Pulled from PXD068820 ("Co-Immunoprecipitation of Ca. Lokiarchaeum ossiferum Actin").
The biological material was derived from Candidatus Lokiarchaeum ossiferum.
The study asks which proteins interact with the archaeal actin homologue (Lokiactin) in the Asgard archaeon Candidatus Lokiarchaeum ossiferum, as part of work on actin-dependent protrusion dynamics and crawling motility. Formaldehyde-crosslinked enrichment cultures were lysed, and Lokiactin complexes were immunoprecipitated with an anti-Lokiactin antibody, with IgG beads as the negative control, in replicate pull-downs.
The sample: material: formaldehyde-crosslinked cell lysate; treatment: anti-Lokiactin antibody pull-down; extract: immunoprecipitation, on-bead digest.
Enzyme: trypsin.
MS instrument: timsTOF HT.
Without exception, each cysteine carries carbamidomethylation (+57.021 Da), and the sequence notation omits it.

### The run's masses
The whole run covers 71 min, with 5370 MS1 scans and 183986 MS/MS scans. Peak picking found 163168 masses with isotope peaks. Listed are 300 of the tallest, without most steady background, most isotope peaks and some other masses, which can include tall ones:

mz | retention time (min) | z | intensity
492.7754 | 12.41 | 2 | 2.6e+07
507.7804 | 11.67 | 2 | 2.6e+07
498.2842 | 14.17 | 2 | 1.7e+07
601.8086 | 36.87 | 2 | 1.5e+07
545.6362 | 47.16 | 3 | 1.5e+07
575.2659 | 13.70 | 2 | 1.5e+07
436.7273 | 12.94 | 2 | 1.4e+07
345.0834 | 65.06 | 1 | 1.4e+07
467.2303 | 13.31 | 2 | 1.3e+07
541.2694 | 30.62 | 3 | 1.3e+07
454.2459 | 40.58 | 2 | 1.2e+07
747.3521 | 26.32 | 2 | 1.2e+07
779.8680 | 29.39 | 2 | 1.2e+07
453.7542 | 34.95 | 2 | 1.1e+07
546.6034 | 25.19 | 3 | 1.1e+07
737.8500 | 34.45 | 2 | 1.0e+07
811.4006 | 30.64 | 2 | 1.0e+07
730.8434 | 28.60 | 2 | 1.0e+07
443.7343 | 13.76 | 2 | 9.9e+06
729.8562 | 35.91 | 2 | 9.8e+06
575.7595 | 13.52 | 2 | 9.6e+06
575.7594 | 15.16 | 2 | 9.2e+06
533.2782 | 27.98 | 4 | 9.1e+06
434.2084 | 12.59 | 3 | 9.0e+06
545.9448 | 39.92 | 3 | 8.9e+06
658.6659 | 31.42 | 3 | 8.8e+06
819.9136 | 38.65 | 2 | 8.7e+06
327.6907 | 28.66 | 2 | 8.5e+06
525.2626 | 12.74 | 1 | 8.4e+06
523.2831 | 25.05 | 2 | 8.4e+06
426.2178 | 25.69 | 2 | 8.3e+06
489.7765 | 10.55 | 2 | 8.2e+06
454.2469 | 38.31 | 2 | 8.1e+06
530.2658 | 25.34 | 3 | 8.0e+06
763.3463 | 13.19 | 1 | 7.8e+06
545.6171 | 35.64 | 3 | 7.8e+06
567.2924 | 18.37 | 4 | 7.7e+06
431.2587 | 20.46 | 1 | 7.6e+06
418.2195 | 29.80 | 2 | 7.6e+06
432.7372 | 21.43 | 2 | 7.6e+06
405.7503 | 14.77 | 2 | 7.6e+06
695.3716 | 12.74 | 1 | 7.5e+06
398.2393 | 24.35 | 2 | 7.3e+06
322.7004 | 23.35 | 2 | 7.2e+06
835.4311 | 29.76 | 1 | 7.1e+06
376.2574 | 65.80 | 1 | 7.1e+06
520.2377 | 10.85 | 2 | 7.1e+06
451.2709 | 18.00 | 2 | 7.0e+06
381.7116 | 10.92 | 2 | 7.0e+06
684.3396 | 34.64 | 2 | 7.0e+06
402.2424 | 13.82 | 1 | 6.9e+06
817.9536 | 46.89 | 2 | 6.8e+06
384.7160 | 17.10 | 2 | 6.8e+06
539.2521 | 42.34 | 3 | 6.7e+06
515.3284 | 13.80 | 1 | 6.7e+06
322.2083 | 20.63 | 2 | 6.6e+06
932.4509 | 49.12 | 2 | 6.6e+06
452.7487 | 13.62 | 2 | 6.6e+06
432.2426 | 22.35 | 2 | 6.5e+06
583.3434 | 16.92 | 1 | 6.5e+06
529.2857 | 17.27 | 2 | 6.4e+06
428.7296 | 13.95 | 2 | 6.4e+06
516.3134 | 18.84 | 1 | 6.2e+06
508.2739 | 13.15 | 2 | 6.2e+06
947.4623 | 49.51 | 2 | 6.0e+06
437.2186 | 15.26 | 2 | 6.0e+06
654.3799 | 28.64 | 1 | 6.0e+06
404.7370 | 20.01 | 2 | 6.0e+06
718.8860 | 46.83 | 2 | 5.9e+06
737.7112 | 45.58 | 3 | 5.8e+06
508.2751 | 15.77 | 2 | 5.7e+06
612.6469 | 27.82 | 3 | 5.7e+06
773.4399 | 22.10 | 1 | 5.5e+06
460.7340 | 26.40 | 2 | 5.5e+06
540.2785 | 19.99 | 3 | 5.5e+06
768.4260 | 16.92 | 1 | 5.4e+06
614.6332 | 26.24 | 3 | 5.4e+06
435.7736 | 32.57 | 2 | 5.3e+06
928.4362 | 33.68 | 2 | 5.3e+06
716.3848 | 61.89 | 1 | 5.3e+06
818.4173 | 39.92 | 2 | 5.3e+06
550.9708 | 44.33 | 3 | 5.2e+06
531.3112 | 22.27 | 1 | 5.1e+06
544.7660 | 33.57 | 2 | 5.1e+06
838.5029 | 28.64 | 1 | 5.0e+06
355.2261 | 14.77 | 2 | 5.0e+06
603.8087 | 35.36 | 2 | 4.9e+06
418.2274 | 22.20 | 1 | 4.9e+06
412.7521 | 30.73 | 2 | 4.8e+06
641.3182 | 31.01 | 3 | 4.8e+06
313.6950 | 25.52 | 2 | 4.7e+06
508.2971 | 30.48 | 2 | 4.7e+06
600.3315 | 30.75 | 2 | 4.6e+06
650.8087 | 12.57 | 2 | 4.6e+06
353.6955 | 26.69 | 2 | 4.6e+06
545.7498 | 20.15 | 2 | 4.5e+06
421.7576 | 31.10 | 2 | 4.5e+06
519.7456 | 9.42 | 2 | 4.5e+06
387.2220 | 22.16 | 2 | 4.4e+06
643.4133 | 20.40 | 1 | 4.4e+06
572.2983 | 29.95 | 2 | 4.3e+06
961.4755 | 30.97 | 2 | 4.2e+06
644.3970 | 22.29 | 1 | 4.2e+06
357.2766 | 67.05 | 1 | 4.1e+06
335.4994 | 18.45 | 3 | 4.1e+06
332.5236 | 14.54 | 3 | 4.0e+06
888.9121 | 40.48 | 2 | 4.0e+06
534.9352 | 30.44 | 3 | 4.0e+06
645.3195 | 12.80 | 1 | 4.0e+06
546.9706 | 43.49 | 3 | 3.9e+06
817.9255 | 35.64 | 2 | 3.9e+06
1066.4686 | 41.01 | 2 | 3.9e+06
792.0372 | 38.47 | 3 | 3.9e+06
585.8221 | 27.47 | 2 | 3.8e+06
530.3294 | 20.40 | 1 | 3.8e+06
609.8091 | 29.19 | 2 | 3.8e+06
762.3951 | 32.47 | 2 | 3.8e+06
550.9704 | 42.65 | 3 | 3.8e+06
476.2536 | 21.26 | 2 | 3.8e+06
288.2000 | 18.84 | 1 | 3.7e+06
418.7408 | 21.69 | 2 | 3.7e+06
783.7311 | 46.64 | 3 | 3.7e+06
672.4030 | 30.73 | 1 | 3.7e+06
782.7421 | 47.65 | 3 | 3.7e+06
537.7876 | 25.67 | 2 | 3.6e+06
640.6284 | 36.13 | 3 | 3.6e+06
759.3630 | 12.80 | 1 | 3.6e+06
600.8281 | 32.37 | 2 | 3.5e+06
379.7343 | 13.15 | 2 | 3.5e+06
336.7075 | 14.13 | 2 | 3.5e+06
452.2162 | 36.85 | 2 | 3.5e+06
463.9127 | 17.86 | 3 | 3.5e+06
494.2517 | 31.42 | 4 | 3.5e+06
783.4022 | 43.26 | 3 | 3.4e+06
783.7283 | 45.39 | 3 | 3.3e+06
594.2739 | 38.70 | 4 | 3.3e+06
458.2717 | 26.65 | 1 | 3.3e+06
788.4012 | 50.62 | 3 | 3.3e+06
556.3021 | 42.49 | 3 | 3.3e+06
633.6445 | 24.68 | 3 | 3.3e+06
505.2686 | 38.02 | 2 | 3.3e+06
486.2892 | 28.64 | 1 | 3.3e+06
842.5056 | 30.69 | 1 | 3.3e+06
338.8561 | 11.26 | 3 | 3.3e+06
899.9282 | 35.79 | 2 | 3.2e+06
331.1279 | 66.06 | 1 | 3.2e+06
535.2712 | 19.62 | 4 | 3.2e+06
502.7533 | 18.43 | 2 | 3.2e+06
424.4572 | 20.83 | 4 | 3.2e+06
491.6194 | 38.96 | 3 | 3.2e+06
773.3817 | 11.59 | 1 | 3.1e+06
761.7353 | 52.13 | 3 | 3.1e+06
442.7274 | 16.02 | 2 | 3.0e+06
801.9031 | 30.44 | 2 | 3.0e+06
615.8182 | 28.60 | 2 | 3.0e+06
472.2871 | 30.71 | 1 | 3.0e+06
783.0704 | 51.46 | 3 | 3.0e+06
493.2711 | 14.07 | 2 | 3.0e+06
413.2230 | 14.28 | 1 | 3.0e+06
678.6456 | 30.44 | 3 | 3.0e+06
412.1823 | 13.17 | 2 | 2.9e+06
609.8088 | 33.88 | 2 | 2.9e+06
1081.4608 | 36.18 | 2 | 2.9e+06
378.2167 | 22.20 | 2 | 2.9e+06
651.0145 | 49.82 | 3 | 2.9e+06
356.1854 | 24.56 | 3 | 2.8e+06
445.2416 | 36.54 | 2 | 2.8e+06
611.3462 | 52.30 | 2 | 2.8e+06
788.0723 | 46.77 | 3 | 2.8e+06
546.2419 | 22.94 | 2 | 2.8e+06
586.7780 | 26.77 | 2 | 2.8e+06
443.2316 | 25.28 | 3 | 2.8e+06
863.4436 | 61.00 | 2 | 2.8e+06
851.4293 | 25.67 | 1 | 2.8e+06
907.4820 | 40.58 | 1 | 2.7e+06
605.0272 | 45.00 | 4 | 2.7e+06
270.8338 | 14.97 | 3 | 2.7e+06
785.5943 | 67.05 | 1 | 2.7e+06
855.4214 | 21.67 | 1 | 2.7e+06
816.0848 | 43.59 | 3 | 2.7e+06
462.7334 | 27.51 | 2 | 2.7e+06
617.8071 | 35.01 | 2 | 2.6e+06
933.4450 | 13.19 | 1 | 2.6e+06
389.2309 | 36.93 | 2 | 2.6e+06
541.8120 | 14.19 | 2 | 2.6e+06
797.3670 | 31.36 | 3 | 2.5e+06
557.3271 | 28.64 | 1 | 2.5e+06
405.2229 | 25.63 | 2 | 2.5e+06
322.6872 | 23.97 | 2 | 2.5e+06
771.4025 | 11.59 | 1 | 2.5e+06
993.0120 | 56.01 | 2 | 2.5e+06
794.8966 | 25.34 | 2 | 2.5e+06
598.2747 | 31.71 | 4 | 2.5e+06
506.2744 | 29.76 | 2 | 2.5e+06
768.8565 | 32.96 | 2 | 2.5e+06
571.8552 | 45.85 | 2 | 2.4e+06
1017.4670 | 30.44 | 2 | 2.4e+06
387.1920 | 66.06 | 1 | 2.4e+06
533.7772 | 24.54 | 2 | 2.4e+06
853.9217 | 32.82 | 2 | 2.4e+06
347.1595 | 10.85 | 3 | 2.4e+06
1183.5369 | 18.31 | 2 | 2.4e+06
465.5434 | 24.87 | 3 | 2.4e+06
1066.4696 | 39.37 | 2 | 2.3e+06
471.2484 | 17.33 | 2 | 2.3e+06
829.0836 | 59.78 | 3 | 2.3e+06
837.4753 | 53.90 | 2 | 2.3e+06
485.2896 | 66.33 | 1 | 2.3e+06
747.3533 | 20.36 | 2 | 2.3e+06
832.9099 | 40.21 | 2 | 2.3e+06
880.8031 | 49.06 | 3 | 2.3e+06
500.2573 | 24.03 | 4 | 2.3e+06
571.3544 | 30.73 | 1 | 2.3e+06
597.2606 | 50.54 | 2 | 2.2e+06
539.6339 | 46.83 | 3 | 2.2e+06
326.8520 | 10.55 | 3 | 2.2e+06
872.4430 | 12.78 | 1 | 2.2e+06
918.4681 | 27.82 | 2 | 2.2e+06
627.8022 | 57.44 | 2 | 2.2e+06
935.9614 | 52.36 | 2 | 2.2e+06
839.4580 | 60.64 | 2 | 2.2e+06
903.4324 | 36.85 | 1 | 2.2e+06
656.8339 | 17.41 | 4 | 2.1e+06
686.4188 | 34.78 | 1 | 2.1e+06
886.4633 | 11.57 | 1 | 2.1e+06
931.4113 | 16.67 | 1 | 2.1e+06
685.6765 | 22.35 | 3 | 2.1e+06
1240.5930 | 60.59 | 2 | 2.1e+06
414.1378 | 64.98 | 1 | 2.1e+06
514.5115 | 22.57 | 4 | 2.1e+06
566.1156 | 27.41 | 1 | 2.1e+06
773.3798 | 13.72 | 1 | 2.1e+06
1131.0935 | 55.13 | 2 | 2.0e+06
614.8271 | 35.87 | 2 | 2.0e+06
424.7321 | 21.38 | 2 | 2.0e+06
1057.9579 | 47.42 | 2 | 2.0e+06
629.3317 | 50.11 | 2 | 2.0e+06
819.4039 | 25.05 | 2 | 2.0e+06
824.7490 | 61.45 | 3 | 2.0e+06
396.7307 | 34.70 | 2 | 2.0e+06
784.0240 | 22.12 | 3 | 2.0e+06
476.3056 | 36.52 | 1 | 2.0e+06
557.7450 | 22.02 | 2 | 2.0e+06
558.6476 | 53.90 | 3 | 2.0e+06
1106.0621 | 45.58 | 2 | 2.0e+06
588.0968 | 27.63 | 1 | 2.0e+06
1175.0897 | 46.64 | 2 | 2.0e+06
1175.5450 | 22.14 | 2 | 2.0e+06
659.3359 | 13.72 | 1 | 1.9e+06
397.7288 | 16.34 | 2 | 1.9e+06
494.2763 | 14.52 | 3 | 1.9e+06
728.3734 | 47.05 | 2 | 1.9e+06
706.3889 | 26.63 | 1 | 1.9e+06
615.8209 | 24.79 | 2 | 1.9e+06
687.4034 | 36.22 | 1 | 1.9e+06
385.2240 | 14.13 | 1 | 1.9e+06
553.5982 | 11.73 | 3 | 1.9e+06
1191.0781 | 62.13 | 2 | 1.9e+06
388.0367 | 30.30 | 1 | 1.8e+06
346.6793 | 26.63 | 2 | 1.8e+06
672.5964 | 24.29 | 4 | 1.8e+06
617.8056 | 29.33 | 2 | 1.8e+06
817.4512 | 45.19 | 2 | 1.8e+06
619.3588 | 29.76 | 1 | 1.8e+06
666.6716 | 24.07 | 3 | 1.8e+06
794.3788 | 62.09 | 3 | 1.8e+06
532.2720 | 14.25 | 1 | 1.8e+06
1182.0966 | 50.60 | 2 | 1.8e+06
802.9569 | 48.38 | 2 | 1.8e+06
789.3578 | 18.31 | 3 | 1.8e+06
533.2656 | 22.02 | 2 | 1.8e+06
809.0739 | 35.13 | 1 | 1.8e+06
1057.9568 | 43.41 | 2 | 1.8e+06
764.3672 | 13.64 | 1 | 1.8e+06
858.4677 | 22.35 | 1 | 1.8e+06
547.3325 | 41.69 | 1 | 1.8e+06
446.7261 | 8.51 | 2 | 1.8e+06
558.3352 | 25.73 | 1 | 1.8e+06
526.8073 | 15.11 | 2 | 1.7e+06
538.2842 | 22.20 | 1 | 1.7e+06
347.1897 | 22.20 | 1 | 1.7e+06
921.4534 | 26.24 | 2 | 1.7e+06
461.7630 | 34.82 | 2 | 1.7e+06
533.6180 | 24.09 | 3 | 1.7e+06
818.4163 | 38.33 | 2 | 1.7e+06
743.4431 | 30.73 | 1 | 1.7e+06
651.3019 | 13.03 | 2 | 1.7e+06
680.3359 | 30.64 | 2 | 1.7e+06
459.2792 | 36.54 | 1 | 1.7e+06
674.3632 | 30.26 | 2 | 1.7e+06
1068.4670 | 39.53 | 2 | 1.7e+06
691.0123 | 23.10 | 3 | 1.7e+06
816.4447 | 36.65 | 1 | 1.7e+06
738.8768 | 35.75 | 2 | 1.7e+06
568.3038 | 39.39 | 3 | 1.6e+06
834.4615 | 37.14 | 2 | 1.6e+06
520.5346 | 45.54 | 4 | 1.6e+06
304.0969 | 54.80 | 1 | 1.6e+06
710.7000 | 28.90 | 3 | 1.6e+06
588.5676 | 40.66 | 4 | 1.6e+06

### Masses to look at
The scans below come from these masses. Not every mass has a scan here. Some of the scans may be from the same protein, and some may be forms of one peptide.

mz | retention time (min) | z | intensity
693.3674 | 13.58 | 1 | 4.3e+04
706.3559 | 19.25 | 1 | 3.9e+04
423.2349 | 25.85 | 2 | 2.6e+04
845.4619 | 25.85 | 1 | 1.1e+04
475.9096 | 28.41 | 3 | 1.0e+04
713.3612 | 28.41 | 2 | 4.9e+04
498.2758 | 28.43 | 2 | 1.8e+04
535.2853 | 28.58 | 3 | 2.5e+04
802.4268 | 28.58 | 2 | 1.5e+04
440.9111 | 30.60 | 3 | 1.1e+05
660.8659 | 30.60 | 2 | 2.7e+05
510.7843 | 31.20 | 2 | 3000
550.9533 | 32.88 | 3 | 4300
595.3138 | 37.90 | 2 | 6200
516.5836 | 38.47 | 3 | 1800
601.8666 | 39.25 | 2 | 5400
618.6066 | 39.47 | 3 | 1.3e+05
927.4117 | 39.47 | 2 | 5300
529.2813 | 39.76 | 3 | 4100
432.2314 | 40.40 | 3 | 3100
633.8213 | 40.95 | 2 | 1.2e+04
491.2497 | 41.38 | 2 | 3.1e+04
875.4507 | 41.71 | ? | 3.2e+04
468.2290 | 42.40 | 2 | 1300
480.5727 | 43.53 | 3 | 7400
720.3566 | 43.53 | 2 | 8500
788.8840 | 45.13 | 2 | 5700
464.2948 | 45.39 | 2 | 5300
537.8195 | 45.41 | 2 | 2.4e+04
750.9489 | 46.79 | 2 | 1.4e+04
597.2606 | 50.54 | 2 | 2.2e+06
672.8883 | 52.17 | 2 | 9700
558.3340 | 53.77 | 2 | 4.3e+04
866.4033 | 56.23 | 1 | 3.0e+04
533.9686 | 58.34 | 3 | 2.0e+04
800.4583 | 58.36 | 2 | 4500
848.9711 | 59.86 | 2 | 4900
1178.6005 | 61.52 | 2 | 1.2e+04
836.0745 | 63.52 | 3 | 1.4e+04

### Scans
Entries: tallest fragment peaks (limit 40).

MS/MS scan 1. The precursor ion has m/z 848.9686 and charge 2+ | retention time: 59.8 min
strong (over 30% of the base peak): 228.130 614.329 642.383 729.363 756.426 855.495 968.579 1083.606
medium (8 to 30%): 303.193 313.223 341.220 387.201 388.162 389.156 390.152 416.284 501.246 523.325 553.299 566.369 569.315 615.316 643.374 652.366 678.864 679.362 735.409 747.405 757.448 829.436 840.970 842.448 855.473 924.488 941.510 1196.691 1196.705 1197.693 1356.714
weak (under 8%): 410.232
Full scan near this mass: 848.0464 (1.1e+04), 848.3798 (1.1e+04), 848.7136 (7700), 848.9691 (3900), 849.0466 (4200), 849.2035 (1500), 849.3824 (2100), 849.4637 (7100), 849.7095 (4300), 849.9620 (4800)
Putative peptide: LNICLDLVNPELVGK (secure, 99%)
Source protein: UBC core domain-containing protein (NEF87_003384, A0ABY6HXC4)
Peak labels: 416.284: y4; 642.383: y6 +PE; 756.426: y7 +N; 855.495: y8 +V; 968.579: y9 +L; 1083.606: y10 +D; 1196.691: y11 +L; 1356.714: y12 +C; 678.864: y12²⁺; 735.409: y13²⁺ +I; 228.130: b2 +LN; 341.220: b3 +I; 501.246: b4 +C; 614.329: b5 +L; 729.363: b6 +D; 842.448: b7 +L; 941.510: b8 +V; 924.488: b8-NH3; 313.223: a3; 388.162: internal-NIC; 679.362: y12²⁺+i; 1197.693: y11+i

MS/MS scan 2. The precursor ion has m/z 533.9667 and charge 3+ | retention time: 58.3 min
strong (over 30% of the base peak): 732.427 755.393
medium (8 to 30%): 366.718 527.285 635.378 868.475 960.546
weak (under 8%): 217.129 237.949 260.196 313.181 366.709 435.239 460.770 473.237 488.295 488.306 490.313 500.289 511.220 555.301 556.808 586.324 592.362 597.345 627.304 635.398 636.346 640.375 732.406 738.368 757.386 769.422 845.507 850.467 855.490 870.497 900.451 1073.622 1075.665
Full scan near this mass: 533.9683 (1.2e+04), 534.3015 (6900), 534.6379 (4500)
Putative peptide: KPSDVLDLPFVELK (secure, 99%)
Source protein: Uncharacterized protein (NEF87_003044, A0ABY6HW21)
Peak labels: 260.196: y2 +LK; 488.306: y4 +VE; 635.378: y5 +F; 732.427: y6 +P; 366.718: y6²⁺; 845.507: y7 +L; 960.546: y8 +D; 1073.622: y9 +L; 313.181: b3 +KPS; 527.285: b5 +DV; 640.375: b6 +L; 755.393: b7 +D; 868.475: b8 +L; 556.808: b10²⁺ +PF; 738.368: b7-NH3; 850.467: b8-H2O; 473.237: internal-DLPF; 586.324: internal-PFVEL

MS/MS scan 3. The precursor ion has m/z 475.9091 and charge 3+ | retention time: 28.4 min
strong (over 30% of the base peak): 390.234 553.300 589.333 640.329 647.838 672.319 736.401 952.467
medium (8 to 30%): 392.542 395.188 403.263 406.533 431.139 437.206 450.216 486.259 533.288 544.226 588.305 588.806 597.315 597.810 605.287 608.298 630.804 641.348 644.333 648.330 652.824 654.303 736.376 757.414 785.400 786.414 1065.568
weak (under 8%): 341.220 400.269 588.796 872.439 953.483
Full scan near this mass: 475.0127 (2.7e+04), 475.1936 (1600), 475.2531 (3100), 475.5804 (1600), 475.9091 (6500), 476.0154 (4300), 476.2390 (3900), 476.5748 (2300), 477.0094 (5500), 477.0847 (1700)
Putative peptide: MTQLSEFGEQKK (secure, 99%)
Source protein: Uncharacterized protein (NEF87_003044, A0ABY6HW21)
Peak labels: 403.263: y3 +QKK; 589.333: y5 +GE; 736.401: y6 +F; 952.467: y8 +SE; 1065.568: y9 +L; 533.288: y9²⁺; 597.315: y10²⁺ +Q; 647.838: y11²⁺ +T; 588.305: y10-H2O²⁺; 588.796: y10-NH3²⁺

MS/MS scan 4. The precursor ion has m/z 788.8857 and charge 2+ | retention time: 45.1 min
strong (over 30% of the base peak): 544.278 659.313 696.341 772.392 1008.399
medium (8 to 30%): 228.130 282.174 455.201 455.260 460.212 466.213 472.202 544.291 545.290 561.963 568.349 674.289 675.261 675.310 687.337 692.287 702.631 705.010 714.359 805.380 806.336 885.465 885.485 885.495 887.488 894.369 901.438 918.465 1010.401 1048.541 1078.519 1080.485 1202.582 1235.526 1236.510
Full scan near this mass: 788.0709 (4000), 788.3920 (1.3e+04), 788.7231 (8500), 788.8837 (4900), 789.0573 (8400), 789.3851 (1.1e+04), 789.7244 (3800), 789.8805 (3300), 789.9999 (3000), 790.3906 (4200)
Putative peptide: ENLDGYLLDPNTGR (probable, 90%)
Source protein: Serine/threonine specific protein phosphatases domain-containing protein (NEF87_004447, A0ABY6HZ64)
Peak labels: 544.278: y5; 659.313: y6 +D; 772.392: y7 +L; 885.485: y8 +L; 1048.541: y9 +Y; 472.202: b4; 692.287: b6 +GY; 805.380: b7 +L; 918.465: b8 +L; 1202.582: y11-H2O; 674.289: b6-H2O; 675.261: b6-NH3; 901.438: b8-NH3

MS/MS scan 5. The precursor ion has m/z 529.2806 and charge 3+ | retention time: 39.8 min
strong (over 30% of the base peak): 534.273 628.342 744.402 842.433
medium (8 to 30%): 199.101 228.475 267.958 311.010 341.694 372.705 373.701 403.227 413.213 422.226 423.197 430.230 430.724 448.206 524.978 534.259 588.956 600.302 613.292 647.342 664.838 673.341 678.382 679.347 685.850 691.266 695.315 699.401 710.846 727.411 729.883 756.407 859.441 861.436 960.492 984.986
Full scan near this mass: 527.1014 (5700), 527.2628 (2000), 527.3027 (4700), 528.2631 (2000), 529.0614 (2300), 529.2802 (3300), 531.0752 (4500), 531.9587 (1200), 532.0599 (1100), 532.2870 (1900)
Putative peptide: TRIEQVDPIMIDR (secure, 99%)
Source protein: ABC3 transporter permease C-terminal domain-containing protein (NEF87_001749, A0ABY6HSL9)
Peak labels: 403.227: y3 +IDR; 534.273: y4 +M; 744.402: y6 +PI; 372.705: y6²⁺; 859.441: y7 +D; 664.838: y11²⁺; 628.342: b5; 727.411: b6 +V; 842.433: b7 +D; 413.213: b7-NH3²⁺

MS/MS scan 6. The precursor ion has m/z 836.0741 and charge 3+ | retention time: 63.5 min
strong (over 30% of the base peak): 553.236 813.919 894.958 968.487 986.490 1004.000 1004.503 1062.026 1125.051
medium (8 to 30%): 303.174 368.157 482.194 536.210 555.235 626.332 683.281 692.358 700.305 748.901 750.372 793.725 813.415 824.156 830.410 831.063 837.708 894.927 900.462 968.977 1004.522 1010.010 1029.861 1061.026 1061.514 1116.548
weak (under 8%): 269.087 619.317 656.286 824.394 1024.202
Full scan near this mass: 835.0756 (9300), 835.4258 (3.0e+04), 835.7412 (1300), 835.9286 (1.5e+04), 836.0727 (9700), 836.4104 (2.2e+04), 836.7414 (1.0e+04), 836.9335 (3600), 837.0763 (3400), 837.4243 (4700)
Putative peptide: EQQNAFYEIFHLPNLTEEQR (favoured, 75%)
Peak labels: 303.174: y2 +QR; 986.490: y8; 692.358: y11²⁺ +FHL; 748.901: y12²⁺ +I; 813.415: y13²⁺ +E; 894.958: y14²⁺ +Y; 968.487: y15²⁺ +F; 1004.000: y16²⁺ +A; 1061.026: y17²⁺ +N; 1125.051: y18²⁺ +Q; 750.372: y18³⁺; 1116.548: y18-NH3²⁺; 368.157: b3-H2O; 482.194: b4-H2O; 553.236: b5-H2O; 700.305: b6-H2O; 830.410: p-NH3³⁺; 1004.503: y16²⁺+i

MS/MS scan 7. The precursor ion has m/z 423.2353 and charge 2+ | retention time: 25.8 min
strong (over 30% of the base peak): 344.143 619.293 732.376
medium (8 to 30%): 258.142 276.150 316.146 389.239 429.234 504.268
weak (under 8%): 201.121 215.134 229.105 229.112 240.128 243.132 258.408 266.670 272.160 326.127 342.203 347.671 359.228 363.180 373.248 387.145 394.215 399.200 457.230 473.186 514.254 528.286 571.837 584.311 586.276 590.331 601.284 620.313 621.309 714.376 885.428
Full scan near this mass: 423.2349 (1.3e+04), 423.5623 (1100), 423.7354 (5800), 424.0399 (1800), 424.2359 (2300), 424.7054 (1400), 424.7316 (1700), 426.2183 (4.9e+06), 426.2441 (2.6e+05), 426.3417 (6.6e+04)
Putative peptide: IIDDIEK (probable, 90%)
Source protein: Uncharacterized protein (NEF87_003044, A0ABY6HW21)
Peak labels: 389.239: y3 +IEK; 504.268: y4 +D; 619.293: y5 +D; 732.376: y6 +I; 342.203: b3 +IID; 457.230: b4 +D; 258.142: y2-H2O; 601.284: y5-H2O; 429.234: a4; 243.132: internal-IE; 344.143: internal-IDD; 473.186: internal-DDIE

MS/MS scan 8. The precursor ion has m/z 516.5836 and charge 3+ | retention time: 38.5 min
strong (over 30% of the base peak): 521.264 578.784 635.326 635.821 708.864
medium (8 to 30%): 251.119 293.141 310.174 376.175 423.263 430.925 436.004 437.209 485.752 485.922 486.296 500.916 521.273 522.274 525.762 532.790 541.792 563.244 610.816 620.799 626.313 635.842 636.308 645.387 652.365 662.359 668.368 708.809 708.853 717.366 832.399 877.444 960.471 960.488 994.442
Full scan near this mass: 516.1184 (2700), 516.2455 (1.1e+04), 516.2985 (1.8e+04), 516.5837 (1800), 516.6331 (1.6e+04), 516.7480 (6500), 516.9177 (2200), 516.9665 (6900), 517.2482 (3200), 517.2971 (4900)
Putative peptide: MFIDAHCHLIYK (secure, 99%)
Source protein: D-aminoacyl-tRNA deacylase (NEF87_001857, A0ABY6HPZ4)
Peak labels: 310.174: y2 +YK; 423.263: y3 +I; 485.752: y7²⁺; 521.264: y8²⁺ +A; 578.784: y9²⁺ +D; 635.326: y10²⁺ +I; 708.853: y11²⁺ +F; 563.244: b9²⁺; 626.313: y10-H2O²⁺; 251.119: a2

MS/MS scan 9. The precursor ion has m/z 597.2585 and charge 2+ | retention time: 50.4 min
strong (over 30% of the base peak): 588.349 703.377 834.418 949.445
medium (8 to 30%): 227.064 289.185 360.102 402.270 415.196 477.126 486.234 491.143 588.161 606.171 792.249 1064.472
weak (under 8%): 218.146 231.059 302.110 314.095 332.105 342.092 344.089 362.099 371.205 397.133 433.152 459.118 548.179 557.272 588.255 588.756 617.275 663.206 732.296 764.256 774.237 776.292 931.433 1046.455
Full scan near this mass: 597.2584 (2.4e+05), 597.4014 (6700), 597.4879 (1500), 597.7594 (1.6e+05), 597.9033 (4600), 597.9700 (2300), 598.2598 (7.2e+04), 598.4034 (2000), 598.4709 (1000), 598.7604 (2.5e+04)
Putative peptide: none found

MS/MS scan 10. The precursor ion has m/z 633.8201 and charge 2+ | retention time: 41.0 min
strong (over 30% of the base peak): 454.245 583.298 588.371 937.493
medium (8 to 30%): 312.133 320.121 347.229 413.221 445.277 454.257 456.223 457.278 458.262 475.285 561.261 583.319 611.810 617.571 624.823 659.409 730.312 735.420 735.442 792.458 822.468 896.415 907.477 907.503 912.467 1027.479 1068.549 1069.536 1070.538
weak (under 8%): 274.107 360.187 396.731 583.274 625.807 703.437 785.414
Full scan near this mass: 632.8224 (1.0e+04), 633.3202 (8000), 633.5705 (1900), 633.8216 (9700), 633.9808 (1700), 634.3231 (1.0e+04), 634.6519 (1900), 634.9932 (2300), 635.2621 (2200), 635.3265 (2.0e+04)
Putative peptide: TPMDYTILQGK (secure, 99%)
Source protein: Roadblock/LAMTOR2 domain-containing protein (NEF87_001349, A0ABY6HR60)
Peak labels: 445.277: y4; 659.409: y6 +TI; 822.468: y7 +Y; 937.493: y8 +D; 1068.549: y9 +M; 583.298: y10²⁺ +P; 312.133: b3-H2O; 624.823: p-H2O²⁺

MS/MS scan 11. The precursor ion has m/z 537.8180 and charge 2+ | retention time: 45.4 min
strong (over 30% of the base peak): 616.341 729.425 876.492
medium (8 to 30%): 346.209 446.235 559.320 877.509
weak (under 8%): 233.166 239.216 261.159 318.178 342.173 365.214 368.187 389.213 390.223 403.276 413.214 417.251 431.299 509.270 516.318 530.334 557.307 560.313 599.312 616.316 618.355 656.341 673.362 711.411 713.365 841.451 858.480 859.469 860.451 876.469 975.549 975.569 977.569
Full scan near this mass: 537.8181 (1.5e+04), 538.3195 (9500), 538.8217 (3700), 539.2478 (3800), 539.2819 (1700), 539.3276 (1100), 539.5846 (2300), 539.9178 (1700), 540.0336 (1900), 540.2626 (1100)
Putative peptide: VVFLGLGNAGK (secure, 99%)
Source protein: Uncharacterized protein (NEF87_003044, A0ABY6HW21)
Peak labels: 389.213: y4; 446.235: y5 +G; 559.320: y6 +L; 616.341: y7 +G; 729.425: y8 +L; 365.214: y8²⁺; 876.492: y9 +F; 975.569: y10 +V; 346.209: b3 +VVF; 516.318: b5 +LG; 599.312: y7-NH3; 859.469: y9-NH3; 233.166: internal-FL-CO; 261.159: internal-FL; 318.178: internal-FLG; 417.251: internal-VFLG

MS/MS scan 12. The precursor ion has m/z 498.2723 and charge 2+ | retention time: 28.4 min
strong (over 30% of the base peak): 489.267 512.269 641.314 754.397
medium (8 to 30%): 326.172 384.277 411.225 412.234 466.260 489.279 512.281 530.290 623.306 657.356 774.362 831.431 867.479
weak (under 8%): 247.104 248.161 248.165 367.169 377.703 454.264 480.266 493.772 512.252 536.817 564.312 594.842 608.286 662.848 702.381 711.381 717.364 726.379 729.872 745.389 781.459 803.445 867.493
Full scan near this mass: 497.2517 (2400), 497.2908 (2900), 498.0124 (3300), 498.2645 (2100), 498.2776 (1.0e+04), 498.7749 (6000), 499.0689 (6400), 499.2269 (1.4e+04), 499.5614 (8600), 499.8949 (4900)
Putative peptide: QILETYTK (secure, 99%)
Source protein: Uncharacterized protein (NEF87_003044, A0ABY6HW21)
Peak labels: 248.161: y2 +TK; 411.225: y3 +Y; 512.269: y4 +T; 641.314: y5 +E; 754.397: y6 +L; 377.703: y6²⁺; 867.479: y7 +I; 623.306: y5-H2O; 466.260: b4-H2O; 831.431: b7-H2O; 489.267: p-H2O²⁺

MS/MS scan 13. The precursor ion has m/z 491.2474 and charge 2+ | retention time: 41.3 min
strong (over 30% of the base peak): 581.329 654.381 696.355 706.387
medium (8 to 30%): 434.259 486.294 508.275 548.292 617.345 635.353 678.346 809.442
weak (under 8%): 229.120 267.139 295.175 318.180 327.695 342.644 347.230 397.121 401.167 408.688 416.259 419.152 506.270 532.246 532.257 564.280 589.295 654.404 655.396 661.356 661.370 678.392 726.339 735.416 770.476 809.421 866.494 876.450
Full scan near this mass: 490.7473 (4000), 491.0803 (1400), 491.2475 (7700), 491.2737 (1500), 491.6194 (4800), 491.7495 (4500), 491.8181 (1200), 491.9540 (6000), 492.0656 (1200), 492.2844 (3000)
Putative peptide: DGLDFSSIK (secure, 99%)
Source protein: Uncharacterized protein (NEF87_003044, A0ABY6HW21)
Peak labels: 347.230: y3 +SIK; 434.259: y4 +S; 581.329: y5 +F; 696.355: y6 +D; 809.442: y7 +L; 401.167: b4; 678.346: y6-H2O

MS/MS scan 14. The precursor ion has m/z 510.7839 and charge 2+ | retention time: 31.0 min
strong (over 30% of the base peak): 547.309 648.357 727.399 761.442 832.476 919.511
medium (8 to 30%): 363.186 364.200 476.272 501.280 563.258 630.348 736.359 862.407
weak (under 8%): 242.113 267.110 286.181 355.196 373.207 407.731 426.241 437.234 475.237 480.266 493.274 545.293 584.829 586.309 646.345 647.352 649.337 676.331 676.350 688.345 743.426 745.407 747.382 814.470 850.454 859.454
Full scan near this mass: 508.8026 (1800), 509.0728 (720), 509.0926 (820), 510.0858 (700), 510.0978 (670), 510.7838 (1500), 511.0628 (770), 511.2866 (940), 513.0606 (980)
Putative peptide: TSALTALSEK (secure, 99%)
Source protein: Uncharacterized protein (NEF87_003044, A0ABY6HW21)
Peak labels: 363.186: y3 +SEK; 476.272: y4 +L; 547.309: y5 +A; 648.357: y6 +T; 761.442: y7 +L; 832.476: y8 +A; 919.511: y9 +S; 373.207: b4; 545.293: b6 +TA; 745.407: b8 +LS; 630.348: y6-H2O; 743.426: y7-H2O; 814.470: y8-H2O; 407.731: y8-H2O²⁺; 242.113: b3-H2O; 355.196: b4-H2O; 727.399: b8-H2O

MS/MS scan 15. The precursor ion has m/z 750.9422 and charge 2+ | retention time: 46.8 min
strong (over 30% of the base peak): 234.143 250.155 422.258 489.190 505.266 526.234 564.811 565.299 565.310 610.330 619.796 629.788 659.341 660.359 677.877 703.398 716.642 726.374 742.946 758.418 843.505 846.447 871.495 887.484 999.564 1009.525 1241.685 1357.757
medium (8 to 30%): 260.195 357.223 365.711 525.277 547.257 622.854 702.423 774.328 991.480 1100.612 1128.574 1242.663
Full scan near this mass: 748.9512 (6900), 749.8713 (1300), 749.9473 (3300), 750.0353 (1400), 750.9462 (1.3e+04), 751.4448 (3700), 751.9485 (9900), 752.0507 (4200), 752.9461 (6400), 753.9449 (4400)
Putative peptide: RISTSGGVIQELLK (secure, 99%)
Source protein: Uncharacterized protein (NEF87_003044, A0ABY6HW21)
Peak labels: 260.195: y2 +LK; 357.223: b3 +RIS; 659.341: b7; 758.418: b8 +V; 871.495: b9 +I; 999.564: b10 +Q; 564.811: b11²⁺ +E; 1241.685: b12 +L; 677.877: b13²⁺ +L; 843.505: a9; 565.310: b11²⁺+i

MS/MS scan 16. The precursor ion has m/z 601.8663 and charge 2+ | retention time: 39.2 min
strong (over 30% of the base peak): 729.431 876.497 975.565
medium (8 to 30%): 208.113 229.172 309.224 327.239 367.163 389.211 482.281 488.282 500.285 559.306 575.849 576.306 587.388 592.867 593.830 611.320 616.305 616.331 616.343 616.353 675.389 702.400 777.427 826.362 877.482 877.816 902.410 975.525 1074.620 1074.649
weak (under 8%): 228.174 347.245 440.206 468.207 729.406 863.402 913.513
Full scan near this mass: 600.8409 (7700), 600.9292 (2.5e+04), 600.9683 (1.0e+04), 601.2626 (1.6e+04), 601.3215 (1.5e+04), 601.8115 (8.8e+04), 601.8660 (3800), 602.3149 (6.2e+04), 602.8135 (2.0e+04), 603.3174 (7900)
Against scan 11, the neutral mass is about 128.10 Da heavier. Shared peaks include scan 11's y4, y7, y8, y9 and y10.
Putative peptide: KVVFLGLGNAGK (secure, 99%)
Source protein: Uncharacterized protein (NEF87_003044, A0ABY6HW21)
Peak labels: 389.211: y4; 616.343: y7 +GLG; 729.431: y8 +L; 876.497: y9 +F; 975.565: y10 +V; 488.282: y10²⁺; 1074.620: y11 +V; 228.174: b2 +KV; 327.239: b3 +V; 587.388: b5 +FL; 309.224: b3-H2O; 592.867: p-H2O²⁺

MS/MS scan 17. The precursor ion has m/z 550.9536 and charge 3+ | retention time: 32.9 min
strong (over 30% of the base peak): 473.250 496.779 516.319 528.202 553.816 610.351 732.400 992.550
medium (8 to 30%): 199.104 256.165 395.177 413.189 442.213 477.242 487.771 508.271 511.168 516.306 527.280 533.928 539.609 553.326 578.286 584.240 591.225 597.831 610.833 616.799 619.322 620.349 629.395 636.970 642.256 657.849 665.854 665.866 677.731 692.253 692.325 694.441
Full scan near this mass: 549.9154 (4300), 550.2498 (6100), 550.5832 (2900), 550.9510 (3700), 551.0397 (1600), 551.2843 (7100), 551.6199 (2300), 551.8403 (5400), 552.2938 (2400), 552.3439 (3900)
Putative peptide: ESSQNIPEHLAAINK (probable, 90%)
Source protein: D-aminoacyl-tRNA deacylase (NEF87_001857, A0ABY6HPZ4)
Peak labels: 516.319: y5; 629.395: y6 +L; 992.550: y9 +PEH; 496.779: y9²⁺; 553.326: y10²⁺ +I; 610.351: y11²⁺ +N; 487.771: y9-H2O²⁺; 665.854: y12-NH3²⁺; 528.202: b5-H2O; 256.165: internal-LAA; 619.322: internal-PEHLAA

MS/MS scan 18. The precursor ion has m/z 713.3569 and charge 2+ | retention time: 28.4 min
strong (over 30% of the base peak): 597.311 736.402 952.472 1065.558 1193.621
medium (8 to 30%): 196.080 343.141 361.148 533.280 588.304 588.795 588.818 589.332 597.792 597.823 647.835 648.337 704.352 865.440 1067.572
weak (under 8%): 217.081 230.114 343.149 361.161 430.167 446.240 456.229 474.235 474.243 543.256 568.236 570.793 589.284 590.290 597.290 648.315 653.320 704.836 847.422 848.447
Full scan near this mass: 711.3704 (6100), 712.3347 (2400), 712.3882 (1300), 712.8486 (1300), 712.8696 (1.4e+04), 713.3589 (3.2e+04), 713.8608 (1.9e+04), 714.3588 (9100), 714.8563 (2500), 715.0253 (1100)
The same neutral mass as scan 3, at another charge and at about the same time. Shared peaks include scan 3's y5, y6, y8, y9, y9²⁺, y10²⁺ and y11²⁺.
Putative peptide: MTQLSEFGEQKK (secure, 99%)
Source protein: Uncharacterized protein (NEF87_003044, A0ABY6HW21)
Peak labels: 589.332: y5; 736.402: y6 +F; 865.440: y7 +E; 952.472: y8 +S; 1065.558: y9 +L; 533.280: y9²⁺; 1193.621: y10 +Q; 597.311: y10²⁺; 647.835: y11²⁺ +T; 361.148: b3 +MTQ; 474.235: b4 +L; 847.422: y7-H2O; 588.304: y10-H2O²⁺; 588.795: y10-NH3²⁺; 343.141: b3-H2O; 456.229: b4-H2O; 543.256: b5-H2O; 446.240: a4; 704.352: p-H2O²⁺; 704.836: p-NH3²⁺; 217.081: internal-SE; 230.114: internal-TQ; 648.337: y11²⁺+i

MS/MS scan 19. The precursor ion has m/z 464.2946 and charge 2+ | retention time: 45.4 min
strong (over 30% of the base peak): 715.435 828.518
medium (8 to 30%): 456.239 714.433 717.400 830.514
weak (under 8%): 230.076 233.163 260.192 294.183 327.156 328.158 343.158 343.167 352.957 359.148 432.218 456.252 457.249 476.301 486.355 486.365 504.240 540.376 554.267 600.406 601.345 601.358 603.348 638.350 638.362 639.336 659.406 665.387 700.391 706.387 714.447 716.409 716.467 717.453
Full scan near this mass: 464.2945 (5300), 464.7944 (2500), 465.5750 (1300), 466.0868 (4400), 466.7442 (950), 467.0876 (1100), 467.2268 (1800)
Putative peptide: VLDNLLLK (secure, 99%)
Source protein: Roadblock/LAMTOR2 domain-containing protein (NEF87_001349, A0ABY6HR60)
Peak labels: 486.365: y4; 600.406: y5 +N; 715.435: y6 +D; 828.518: y7 +L; 230.076: internal-DN; 343.158: internal-LDN

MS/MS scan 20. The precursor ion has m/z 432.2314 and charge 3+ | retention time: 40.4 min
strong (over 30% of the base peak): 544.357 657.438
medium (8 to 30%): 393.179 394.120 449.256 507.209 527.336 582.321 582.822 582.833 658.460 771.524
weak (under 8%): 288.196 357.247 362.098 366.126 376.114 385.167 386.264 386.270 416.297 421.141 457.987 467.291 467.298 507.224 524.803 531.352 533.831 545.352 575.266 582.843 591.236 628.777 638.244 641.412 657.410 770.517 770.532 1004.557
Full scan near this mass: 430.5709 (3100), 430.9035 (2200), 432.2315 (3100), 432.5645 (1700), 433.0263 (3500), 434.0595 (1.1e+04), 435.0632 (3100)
Putative peptide: MDDYILQLRK (secure, 99%)
Source protein: Serine/threonine specific protein phosphatases domain-containing protein (NEF87_004447, A0ABY6HZ64)
Peak labels: 416.297: y3 +LRK; 544.357: y4 +Q; 657.438: y5 +L; 770.532: y6 +I; 467.298: y7²⁺ +Y; 524.803: y8²⁺ +D; 582.321: y9²⁺ +D; 362.098: b3 +MDD; 638.244: b5 +YI; 527.336: y4-NH3; 394.120: internal-DDY; 507.209: internal-DDYI; 582.822: y9²⁺+i

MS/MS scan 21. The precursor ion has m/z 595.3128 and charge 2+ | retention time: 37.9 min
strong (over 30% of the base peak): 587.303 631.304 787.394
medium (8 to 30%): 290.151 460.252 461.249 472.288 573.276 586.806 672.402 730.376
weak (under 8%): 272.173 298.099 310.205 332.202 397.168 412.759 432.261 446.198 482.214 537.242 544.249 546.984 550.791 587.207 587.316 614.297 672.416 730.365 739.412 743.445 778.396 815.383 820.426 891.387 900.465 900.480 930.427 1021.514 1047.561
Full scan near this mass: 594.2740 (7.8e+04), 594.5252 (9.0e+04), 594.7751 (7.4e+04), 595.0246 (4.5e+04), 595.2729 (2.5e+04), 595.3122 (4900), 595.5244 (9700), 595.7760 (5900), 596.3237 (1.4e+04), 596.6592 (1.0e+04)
Putative peptide: AAFIGVPEETR (secure, 99%)
Source protein: Glutamyl-tRNA(Gln) amidotransferase subunit E (gatE, A0ABY6HQY4)
Peak labels: 631.304: y5; 730.376: y6 +V; 787.394: y7 +G; 900.480: y8 +I; 1047.561: y9 +F; 290.151: b3 +AAF; 460.252: b5 +IG; 550.791: y10-H2O²⁺; 432.261: a5; 586.806: p-NH3²⁺; 587.303: p-NH3²⁺+i

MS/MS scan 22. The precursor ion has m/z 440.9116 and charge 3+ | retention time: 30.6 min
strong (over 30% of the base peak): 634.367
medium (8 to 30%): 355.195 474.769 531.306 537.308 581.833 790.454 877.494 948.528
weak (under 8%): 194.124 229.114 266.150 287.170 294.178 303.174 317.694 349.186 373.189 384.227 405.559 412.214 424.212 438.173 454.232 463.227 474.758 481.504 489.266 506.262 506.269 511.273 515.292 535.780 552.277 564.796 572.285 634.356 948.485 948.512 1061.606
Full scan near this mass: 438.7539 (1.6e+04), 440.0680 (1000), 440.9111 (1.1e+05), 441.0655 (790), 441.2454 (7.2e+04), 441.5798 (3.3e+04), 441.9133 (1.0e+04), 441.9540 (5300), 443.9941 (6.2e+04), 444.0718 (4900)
Putative peptide: ASTLASGVPSRFK (secure, 99%)
Peak labels: 294.178: y2 +FK; 537.308: y4 +SR; 634.367: y5 +P; 790.454: y7 +GV; 877.494: y8 +S; 948.528: y9 +A; 474.769: y9²⁺; 1061.606: y10 +L; 531.306: y10²⁺; 581.833: y11²⁺ +T; 355.195: b4-H2O

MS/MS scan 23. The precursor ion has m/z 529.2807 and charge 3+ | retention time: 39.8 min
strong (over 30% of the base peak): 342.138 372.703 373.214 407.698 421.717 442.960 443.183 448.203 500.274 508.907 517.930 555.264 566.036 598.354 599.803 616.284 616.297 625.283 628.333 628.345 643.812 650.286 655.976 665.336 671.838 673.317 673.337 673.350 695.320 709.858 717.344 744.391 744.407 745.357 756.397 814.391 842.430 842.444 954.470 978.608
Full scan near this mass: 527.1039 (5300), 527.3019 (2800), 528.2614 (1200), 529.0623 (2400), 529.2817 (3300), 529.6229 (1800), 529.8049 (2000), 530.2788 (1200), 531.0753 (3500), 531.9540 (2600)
Same precursor as scan 5 and at about the same time. Shared peaks include scan 5's b5, b7, y6 and y6²⁺.
Putative peptide: TRIEQVDPIMIDR (probable, 90%)
Source protein: ABC3 transporter permease C-terminal domain-containing protein (NEF87_001749, A0ABY6HSL9)
Peak labels: 744.407: y6; 372.703: y6²⁺; 500.274: b4; 628.345: b5 +Q; 842.430: b7 +VD; 421.717: b7²⁺; 599.803: y10-NH3²⁺

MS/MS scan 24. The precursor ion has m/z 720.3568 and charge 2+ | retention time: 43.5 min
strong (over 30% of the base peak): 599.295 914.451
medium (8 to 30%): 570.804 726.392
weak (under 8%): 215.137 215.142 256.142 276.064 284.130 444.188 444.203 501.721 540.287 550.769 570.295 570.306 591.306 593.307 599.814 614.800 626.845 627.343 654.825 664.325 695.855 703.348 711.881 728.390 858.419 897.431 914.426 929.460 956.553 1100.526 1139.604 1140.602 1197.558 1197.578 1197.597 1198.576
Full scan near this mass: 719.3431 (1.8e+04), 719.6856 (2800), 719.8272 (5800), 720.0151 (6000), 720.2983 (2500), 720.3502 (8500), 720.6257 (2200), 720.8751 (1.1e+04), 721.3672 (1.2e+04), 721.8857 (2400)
Putative peptide: LEPWGMSVDHLR (probable, 90%)
Source protein: UBC core domain-containing protein (NEF87_003384, A0ABY6HXC4)
Peak labels: 540.287: y4; 726.392: y6 +SV; 914.451: y8 +GM; 1100.526: y9 +W; 550.769: y9²⁺; 1197.578: y10 +P; 599.295: y10²⁺; 897.431: y8-NH3; 215.137: a2; 1198.576: y10+i

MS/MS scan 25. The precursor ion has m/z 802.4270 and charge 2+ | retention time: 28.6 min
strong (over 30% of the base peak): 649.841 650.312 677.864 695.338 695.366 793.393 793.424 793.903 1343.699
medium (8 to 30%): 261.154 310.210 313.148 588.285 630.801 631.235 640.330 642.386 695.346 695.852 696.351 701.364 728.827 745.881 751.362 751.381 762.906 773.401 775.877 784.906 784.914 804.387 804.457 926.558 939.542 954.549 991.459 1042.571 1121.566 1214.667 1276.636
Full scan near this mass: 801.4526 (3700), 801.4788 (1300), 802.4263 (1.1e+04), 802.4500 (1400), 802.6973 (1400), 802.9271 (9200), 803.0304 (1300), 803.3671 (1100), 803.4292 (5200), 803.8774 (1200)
Putative peptide: LTITGRPNTPYEGGK (secure, 99%)
Source protein: UBC core domain-containing protein (NEF87_003384, A0ABY6HXC4)
Peak labels: 261.154: y3 +GGK; 650.312: y6 +PYE; 751.362: y7 +T; 588.285: y11²⁺; 1276.636: y12 +T; 695.366: y13²⁺ +I; 745.881: y14²⁺ +T; 642.386: b6; 954.549: b9 +PNT; 1214.667: b11 +PY; 1343.699: b12 +E; 310.210: b3-H2O; 793.424: p-H2O²⁺; 793.903: p-NH3²⁺; 313.148: internal-PNT

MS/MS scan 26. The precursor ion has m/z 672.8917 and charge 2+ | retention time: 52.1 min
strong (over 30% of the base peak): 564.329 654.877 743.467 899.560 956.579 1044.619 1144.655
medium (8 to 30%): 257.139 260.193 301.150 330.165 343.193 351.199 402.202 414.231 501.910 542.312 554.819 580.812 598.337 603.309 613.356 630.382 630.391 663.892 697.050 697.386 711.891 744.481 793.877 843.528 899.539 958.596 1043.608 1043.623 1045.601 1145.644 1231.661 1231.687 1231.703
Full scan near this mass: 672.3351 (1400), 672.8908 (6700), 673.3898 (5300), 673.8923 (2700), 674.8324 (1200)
Putative peptide: ISTSGGVIQELLK (secure, 99%)
Source protein: Uncharacterized protein (NEF87_003044, A0ABY6HW21)
Peak labels: 260.193: y2 +LK; 630.382: y5 +QEL; 743.467: y6 +I; 899.560: y8 +GV; 956.579: y9 +G; 1043.608: y10 +S; 1144.655: y11 +T; 1231.687: y12 +S; 613.356: y5-NH3; 697.386: b8-H2O; 663.892: p-H2O²⁺; 301.150: internal-SGGV

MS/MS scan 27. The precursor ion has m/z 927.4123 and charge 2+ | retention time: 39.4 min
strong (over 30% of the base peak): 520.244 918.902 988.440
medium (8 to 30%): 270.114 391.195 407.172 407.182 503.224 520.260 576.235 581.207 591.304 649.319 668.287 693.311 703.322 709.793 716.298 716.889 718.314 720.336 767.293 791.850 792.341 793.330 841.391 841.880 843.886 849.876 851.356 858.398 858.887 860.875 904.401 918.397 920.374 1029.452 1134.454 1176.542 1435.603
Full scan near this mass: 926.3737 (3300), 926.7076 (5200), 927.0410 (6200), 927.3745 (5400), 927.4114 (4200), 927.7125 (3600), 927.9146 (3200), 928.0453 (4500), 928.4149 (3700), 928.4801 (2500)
Putative peptide: GDVFTCSVMHEALHNH (secure, 99%)
Peak labels: 407.182: y3 +HNH; 520.260: y4 +L; 591.304: y5 +A; 720.336: y6 +E; 988.440: y8 +MH; 1435.603: y12; 718.314: y12²⁺; 791.850: y13²⁺ +F; 841.391: y14²⁺ +V; 520.244: b5; 767.293: b7 +CS; 1134.454: b10 +VMH; 849.876: b15²⁺; 703.322: y6-NH3; 709.793: y12-NH3²⁺; 918.397: p-H2O²⁺; 918.902: p-NH3²⁺

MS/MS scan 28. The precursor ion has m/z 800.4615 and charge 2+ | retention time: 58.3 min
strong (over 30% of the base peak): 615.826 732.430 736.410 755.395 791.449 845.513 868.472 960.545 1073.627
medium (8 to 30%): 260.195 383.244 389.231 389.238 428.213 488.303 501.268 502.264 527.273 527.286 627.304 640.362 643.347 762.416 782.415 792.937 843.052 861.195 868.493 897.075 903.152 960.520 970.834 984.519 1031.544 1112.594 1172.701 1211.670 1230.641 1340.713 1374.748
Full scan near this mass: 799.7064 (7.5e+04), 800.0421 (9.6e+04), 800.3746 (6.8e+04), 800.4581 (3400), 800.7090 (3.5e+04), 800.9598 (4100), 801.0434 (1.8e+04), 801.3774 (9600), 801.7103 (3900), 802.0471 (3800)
The same neutral mass as scan 2, in a different charge state and at about the same time. Shared peaks include scan 2's b7, b8, y2, y4, y6, y7, y8 and y9.
Putative peptide: KPSDVLDLPFVELK (secure, 99%)
Source protein: Uncharacterized protein (NEF87_003044, A0ABY6HW21)
Peak labels: 260.195: y2 +LK; 389.238: y3 +E; 488.303: y4 +V; 732.430: y6 +PF; 845.513: y7 +L; 960.545: y8 +D; 1073.627: y9 +L; 1172.701: y10 +V; 1374.748: y12 +SD; 736.410: y13²⁺ +P; 428.213: b4; 527.286: b5 +V; 640.362: b6 +L; 755.395: b7 +D; 868.472: b8 +L; 1112.594: b10 +PF; 1211.670: b11 +V; 1340.713: b12 +E; 791.449: p-H2O²⁺

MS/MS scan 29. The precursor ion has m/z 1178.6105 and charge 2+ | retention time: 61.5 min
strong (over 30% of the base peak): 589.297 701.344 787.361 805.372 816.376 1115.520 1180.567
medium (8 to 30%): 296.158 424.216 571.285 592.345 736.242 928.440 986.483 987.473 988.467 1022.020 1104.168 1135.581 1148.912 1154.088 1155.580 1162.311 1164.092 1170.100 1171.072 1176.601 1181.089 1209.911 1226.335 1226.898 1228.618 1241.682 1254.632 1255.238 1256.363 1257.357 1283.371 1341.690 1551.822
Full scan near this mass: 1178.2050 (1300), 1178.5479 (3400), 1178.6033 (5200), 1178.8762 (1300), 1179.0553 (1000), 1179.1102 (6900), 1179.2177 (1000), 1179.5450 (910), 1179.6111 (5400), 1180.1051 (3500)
Putative peptide: ELAQFSEPIIIEGLDPEDVNK (probable, 90%)
Source protein: Uncharacterized protein (NEF87_003044, A0ABY6HW21)
Peak labels: 701.344: y6; 816.376: y7 +D; 986.483: y9 +GL; 1115.520: y10 +E; 1228.618: y11 +I; 1341.690: y12 +I; 1551.822: y14 +PI; 1022.020: y18²⁺; 589.297: b5; 805.372: b7 +SE; 1241.682: b11; 296.158: b3-H2O; 424.216: b4-H2O; 571.285: b5-H2O; 787.361: b7-H2O; 1170.100: p-NH3²⁺

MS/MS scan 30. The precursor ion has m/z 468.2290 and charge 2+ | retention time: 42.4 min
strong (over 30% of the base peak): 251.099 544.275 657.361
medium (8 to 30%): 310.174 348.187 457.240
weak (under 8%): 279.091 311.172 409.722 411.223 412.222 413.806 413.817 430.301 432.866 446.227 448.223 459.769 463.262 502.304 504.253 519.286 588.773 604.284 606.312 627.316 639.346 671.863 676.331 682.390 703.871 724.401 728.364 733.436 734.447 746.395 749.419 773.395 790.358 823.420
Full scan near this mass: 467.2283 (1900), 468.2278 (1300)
Putative peptide: DYLSFYK (probable, 95%)
Source protein: Serine/threonine specific protein phosphatases domain-containing protein (NEF87_004447, A0ABY6HZ64)
Peak labels: 310.174: y2 +YK; 457.240: y3 +F; 544.275: y4 +S; 657.361: y5 +L; 639.346: y5-H2O; 251.099: a2

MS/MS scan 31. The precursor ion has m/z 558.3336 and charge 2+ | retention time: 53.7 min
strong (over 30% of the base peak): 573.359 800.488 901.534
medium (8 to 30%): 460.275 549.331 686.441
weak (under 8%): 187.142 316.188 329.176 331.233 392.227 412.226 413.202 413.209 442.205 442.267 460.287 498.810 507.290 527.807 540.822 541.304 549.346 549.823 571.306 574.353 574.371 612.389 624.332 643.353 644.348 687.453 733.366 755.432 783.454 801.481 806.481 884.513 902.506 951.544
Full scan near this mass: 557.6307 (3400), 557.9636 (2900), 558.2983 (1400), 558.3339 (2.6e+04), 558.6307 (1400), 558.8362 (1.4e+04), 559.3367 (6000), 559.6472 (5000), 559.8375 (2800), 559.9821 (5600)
Putative peptide: TLTNIIEALK (secure, 99%)
Source protein: UBC core domain-containing protein (NEF87_003384, A0ABY6HXC4)
Peak labels: 331.233: y3 +ALK; 460.275: y4 +E; 573.359: y5 +I; 686.441: y6 +I; 800.488: y7 +N; 901.534: y8 +T; 316.188: b3 +TLT; 442.267: y4-H2O; 783.454: y7-NH3; 884.513: y8-NH3; 498.810: y9-H2O²⁺; 413.202: b4-NH3; 951.544: b9-H2O; 187.142: a2; 549.331: p-H2O²⁺; 549.823: p-NH3²⁺

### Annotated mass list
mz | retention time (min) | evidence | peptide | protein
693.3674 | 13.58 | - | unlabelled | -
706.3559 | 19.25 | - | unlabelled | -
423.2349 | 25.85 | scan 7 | IIDDIEK | Uncharacterized protein (A0ABY6HW21)
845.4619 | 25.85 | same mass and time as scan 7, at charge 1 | IIDDIEK | Uncharacterized protein (A0ABY6HW21)
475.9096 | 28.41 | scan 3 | MTQLSEFGEQKK | Uncharacterized protein (A0ABY6HW21)
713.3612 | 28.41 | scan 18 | MTQLSEFGEQKK | Uncharacterized protein (A0ABY6HW21)
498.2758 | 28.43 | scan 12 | QILETYTK | Uncharacterized protein (A0ABY6HW21)
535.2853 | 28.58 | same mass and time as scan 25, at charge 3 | LTITGRPNTPYEGGK | UBC core domain-containing protein (A0ABY6HXC4)
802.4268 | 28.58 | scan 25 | LTITGRPNTPYEGGK | UBC core domain-containing protein (A0ABY6HXC4)
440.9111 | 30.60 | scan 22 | ASTLASGVPSRFK | -
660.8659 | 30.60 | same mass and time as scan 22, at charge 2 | ASTLASGVPSRFK | -
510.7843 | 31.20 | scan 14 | TSALTALSEK | Uncharacterized protein (A0ABY6HW21)
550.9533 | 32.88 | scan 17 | ESSQNIPEHLAAINK | D-aminoacyl-tRNA deacylase (A0ABY6HPZ4)
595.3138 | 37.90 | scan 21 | AAFIGVPEETR | gatE
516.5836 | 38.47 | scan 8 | MFIDAHCHLIYK | D-aminoacyl-tRNA deacylase (A0ABY6HPZ4)
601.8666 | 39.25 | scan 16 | KVVFLGLGNAGK | Uncharacterized protein (A0ABY6HW21)
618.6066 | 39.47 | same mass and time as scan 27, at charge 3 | GDVFTCSVMHEALHNH | -
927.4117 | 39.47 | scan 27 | GDVFTCSVMHEALHNH | -
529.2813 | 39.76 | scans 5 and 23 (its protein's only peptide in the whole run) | TRIEQVDPIMIDR | ABC3 transporter permease C-terminal domain-containing protein (A0ABY6HSL9) (rests on one peptide)
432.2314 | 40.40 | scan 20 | MDDYILQLRK | Serine/threonine specific protein phosphatases domain-containing protein (A0ABY6HZ64)
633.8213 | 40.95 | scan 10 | TPMDYTILQGK | Roadblock/LAMTOR2 domain-containing protein (A0ABY6HR60)
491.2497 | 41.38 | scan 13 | DGLDFSSIK | Uncharacterized protein (A0ABY6HW21)
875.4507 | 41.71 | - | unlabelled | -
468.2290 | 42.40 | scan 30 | DYLSFYK | Serine/threonine specific protein phosphatases domain-containing protein (A0ABY6HZ64)
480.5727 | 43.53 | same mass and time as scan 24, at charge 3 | LEPWGMSVDHLR | UBC core domain-containing protein (A0ABY6HXC4)
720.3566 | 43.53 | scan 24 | LEPWGMSVDHLR | UBC core domain-containing protein (A0ABY6HXC4)
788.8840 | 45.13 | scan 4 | ENLDGYLLDPNTGR | Serine/threonine specific protein phosphatases domain-containing protein (A0ABY6HZ64)
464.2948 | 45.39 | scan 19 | VLDNLLLK | Roadblock/LAMTOR2 domain-containing protein (A0ABY6HR60)
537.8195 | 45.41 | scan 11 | VVFLGLGNAGK | Uncharacterized protein (A0ABY6HW21)
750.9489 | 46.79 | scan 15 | RISTSGGVIQELLK | Uncharacterized protein (A0ABY6HW21)
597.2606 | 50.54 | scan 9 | unlabelled | -
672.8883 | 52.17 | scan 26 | ISTSGGVIQELLK | Uncharacterized protein (A0ABY6HW21)
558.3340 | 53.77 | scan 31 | TLTNIIEALK | UBC core domain-containing protein (A0ABY6HXC4)
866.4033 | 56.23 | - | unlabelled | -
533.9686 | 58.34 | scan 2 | KPSDVLDLPFVELK | Uncharacterized protein (A0ABY6HW21)
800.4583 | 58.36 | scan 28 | KPSDVLDLPFVELK | Uncharacterized protein (A0ABY6HW21)
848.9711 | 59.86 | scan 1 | LNICLDLVNPELVGK | UBC core domain-containing protein (A0ABY6HXC4)
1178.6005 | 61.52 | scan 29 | ELAQFSEPIIIEGLDPEDVNK | Uncharacterized protein (A0ABY6HW21)
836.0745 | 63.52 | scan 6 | EQQNAFYEIFHLPNLTEEQR (uncertain) | -

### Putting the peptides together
- Scans 1, 24, 25 and 31: 4 peptides of UBC core domain-containing protein (NEF87_003384, A0ABY6HXC4). These scans cover residues 29-55, 93-107 and 122-131 of its 176 residues.
- Scans 2, 3, 7, 11, 12, 13, 14, 15, 16, 18, 26, 28 and 29: 11 peptides of Uncharacterized protein (NEF87_003044, A0ABY6HW21). These scans cover residues 16-38, 58-78, 90-123, 198-205, 236-242 and 273-286 of its 400 residues.
- Scans 4, 20 and 30: 3 peptides of Serine/threonine specific protein phosphatases domain-containing protein (NEF87_004447, A0ABY6HZ64). These scans cover residues 1-10, 117-123 and 323-336 of its 420 residues.
- Scans 8 and 17: 2 peptides of D-aminoacyl-tRNA deacylase (NEF87_001857, A0ABY6HPZ4). These scans cover residues 1-27 of its 261 residues.
- Scans 10 and 19: 2 peptides of Roadblock/LAMTOR2 domain-containing protein (NEF87_001349, A0ABY6HR60). These scans cover residues 120-127 and 196-206 of its 254 residues.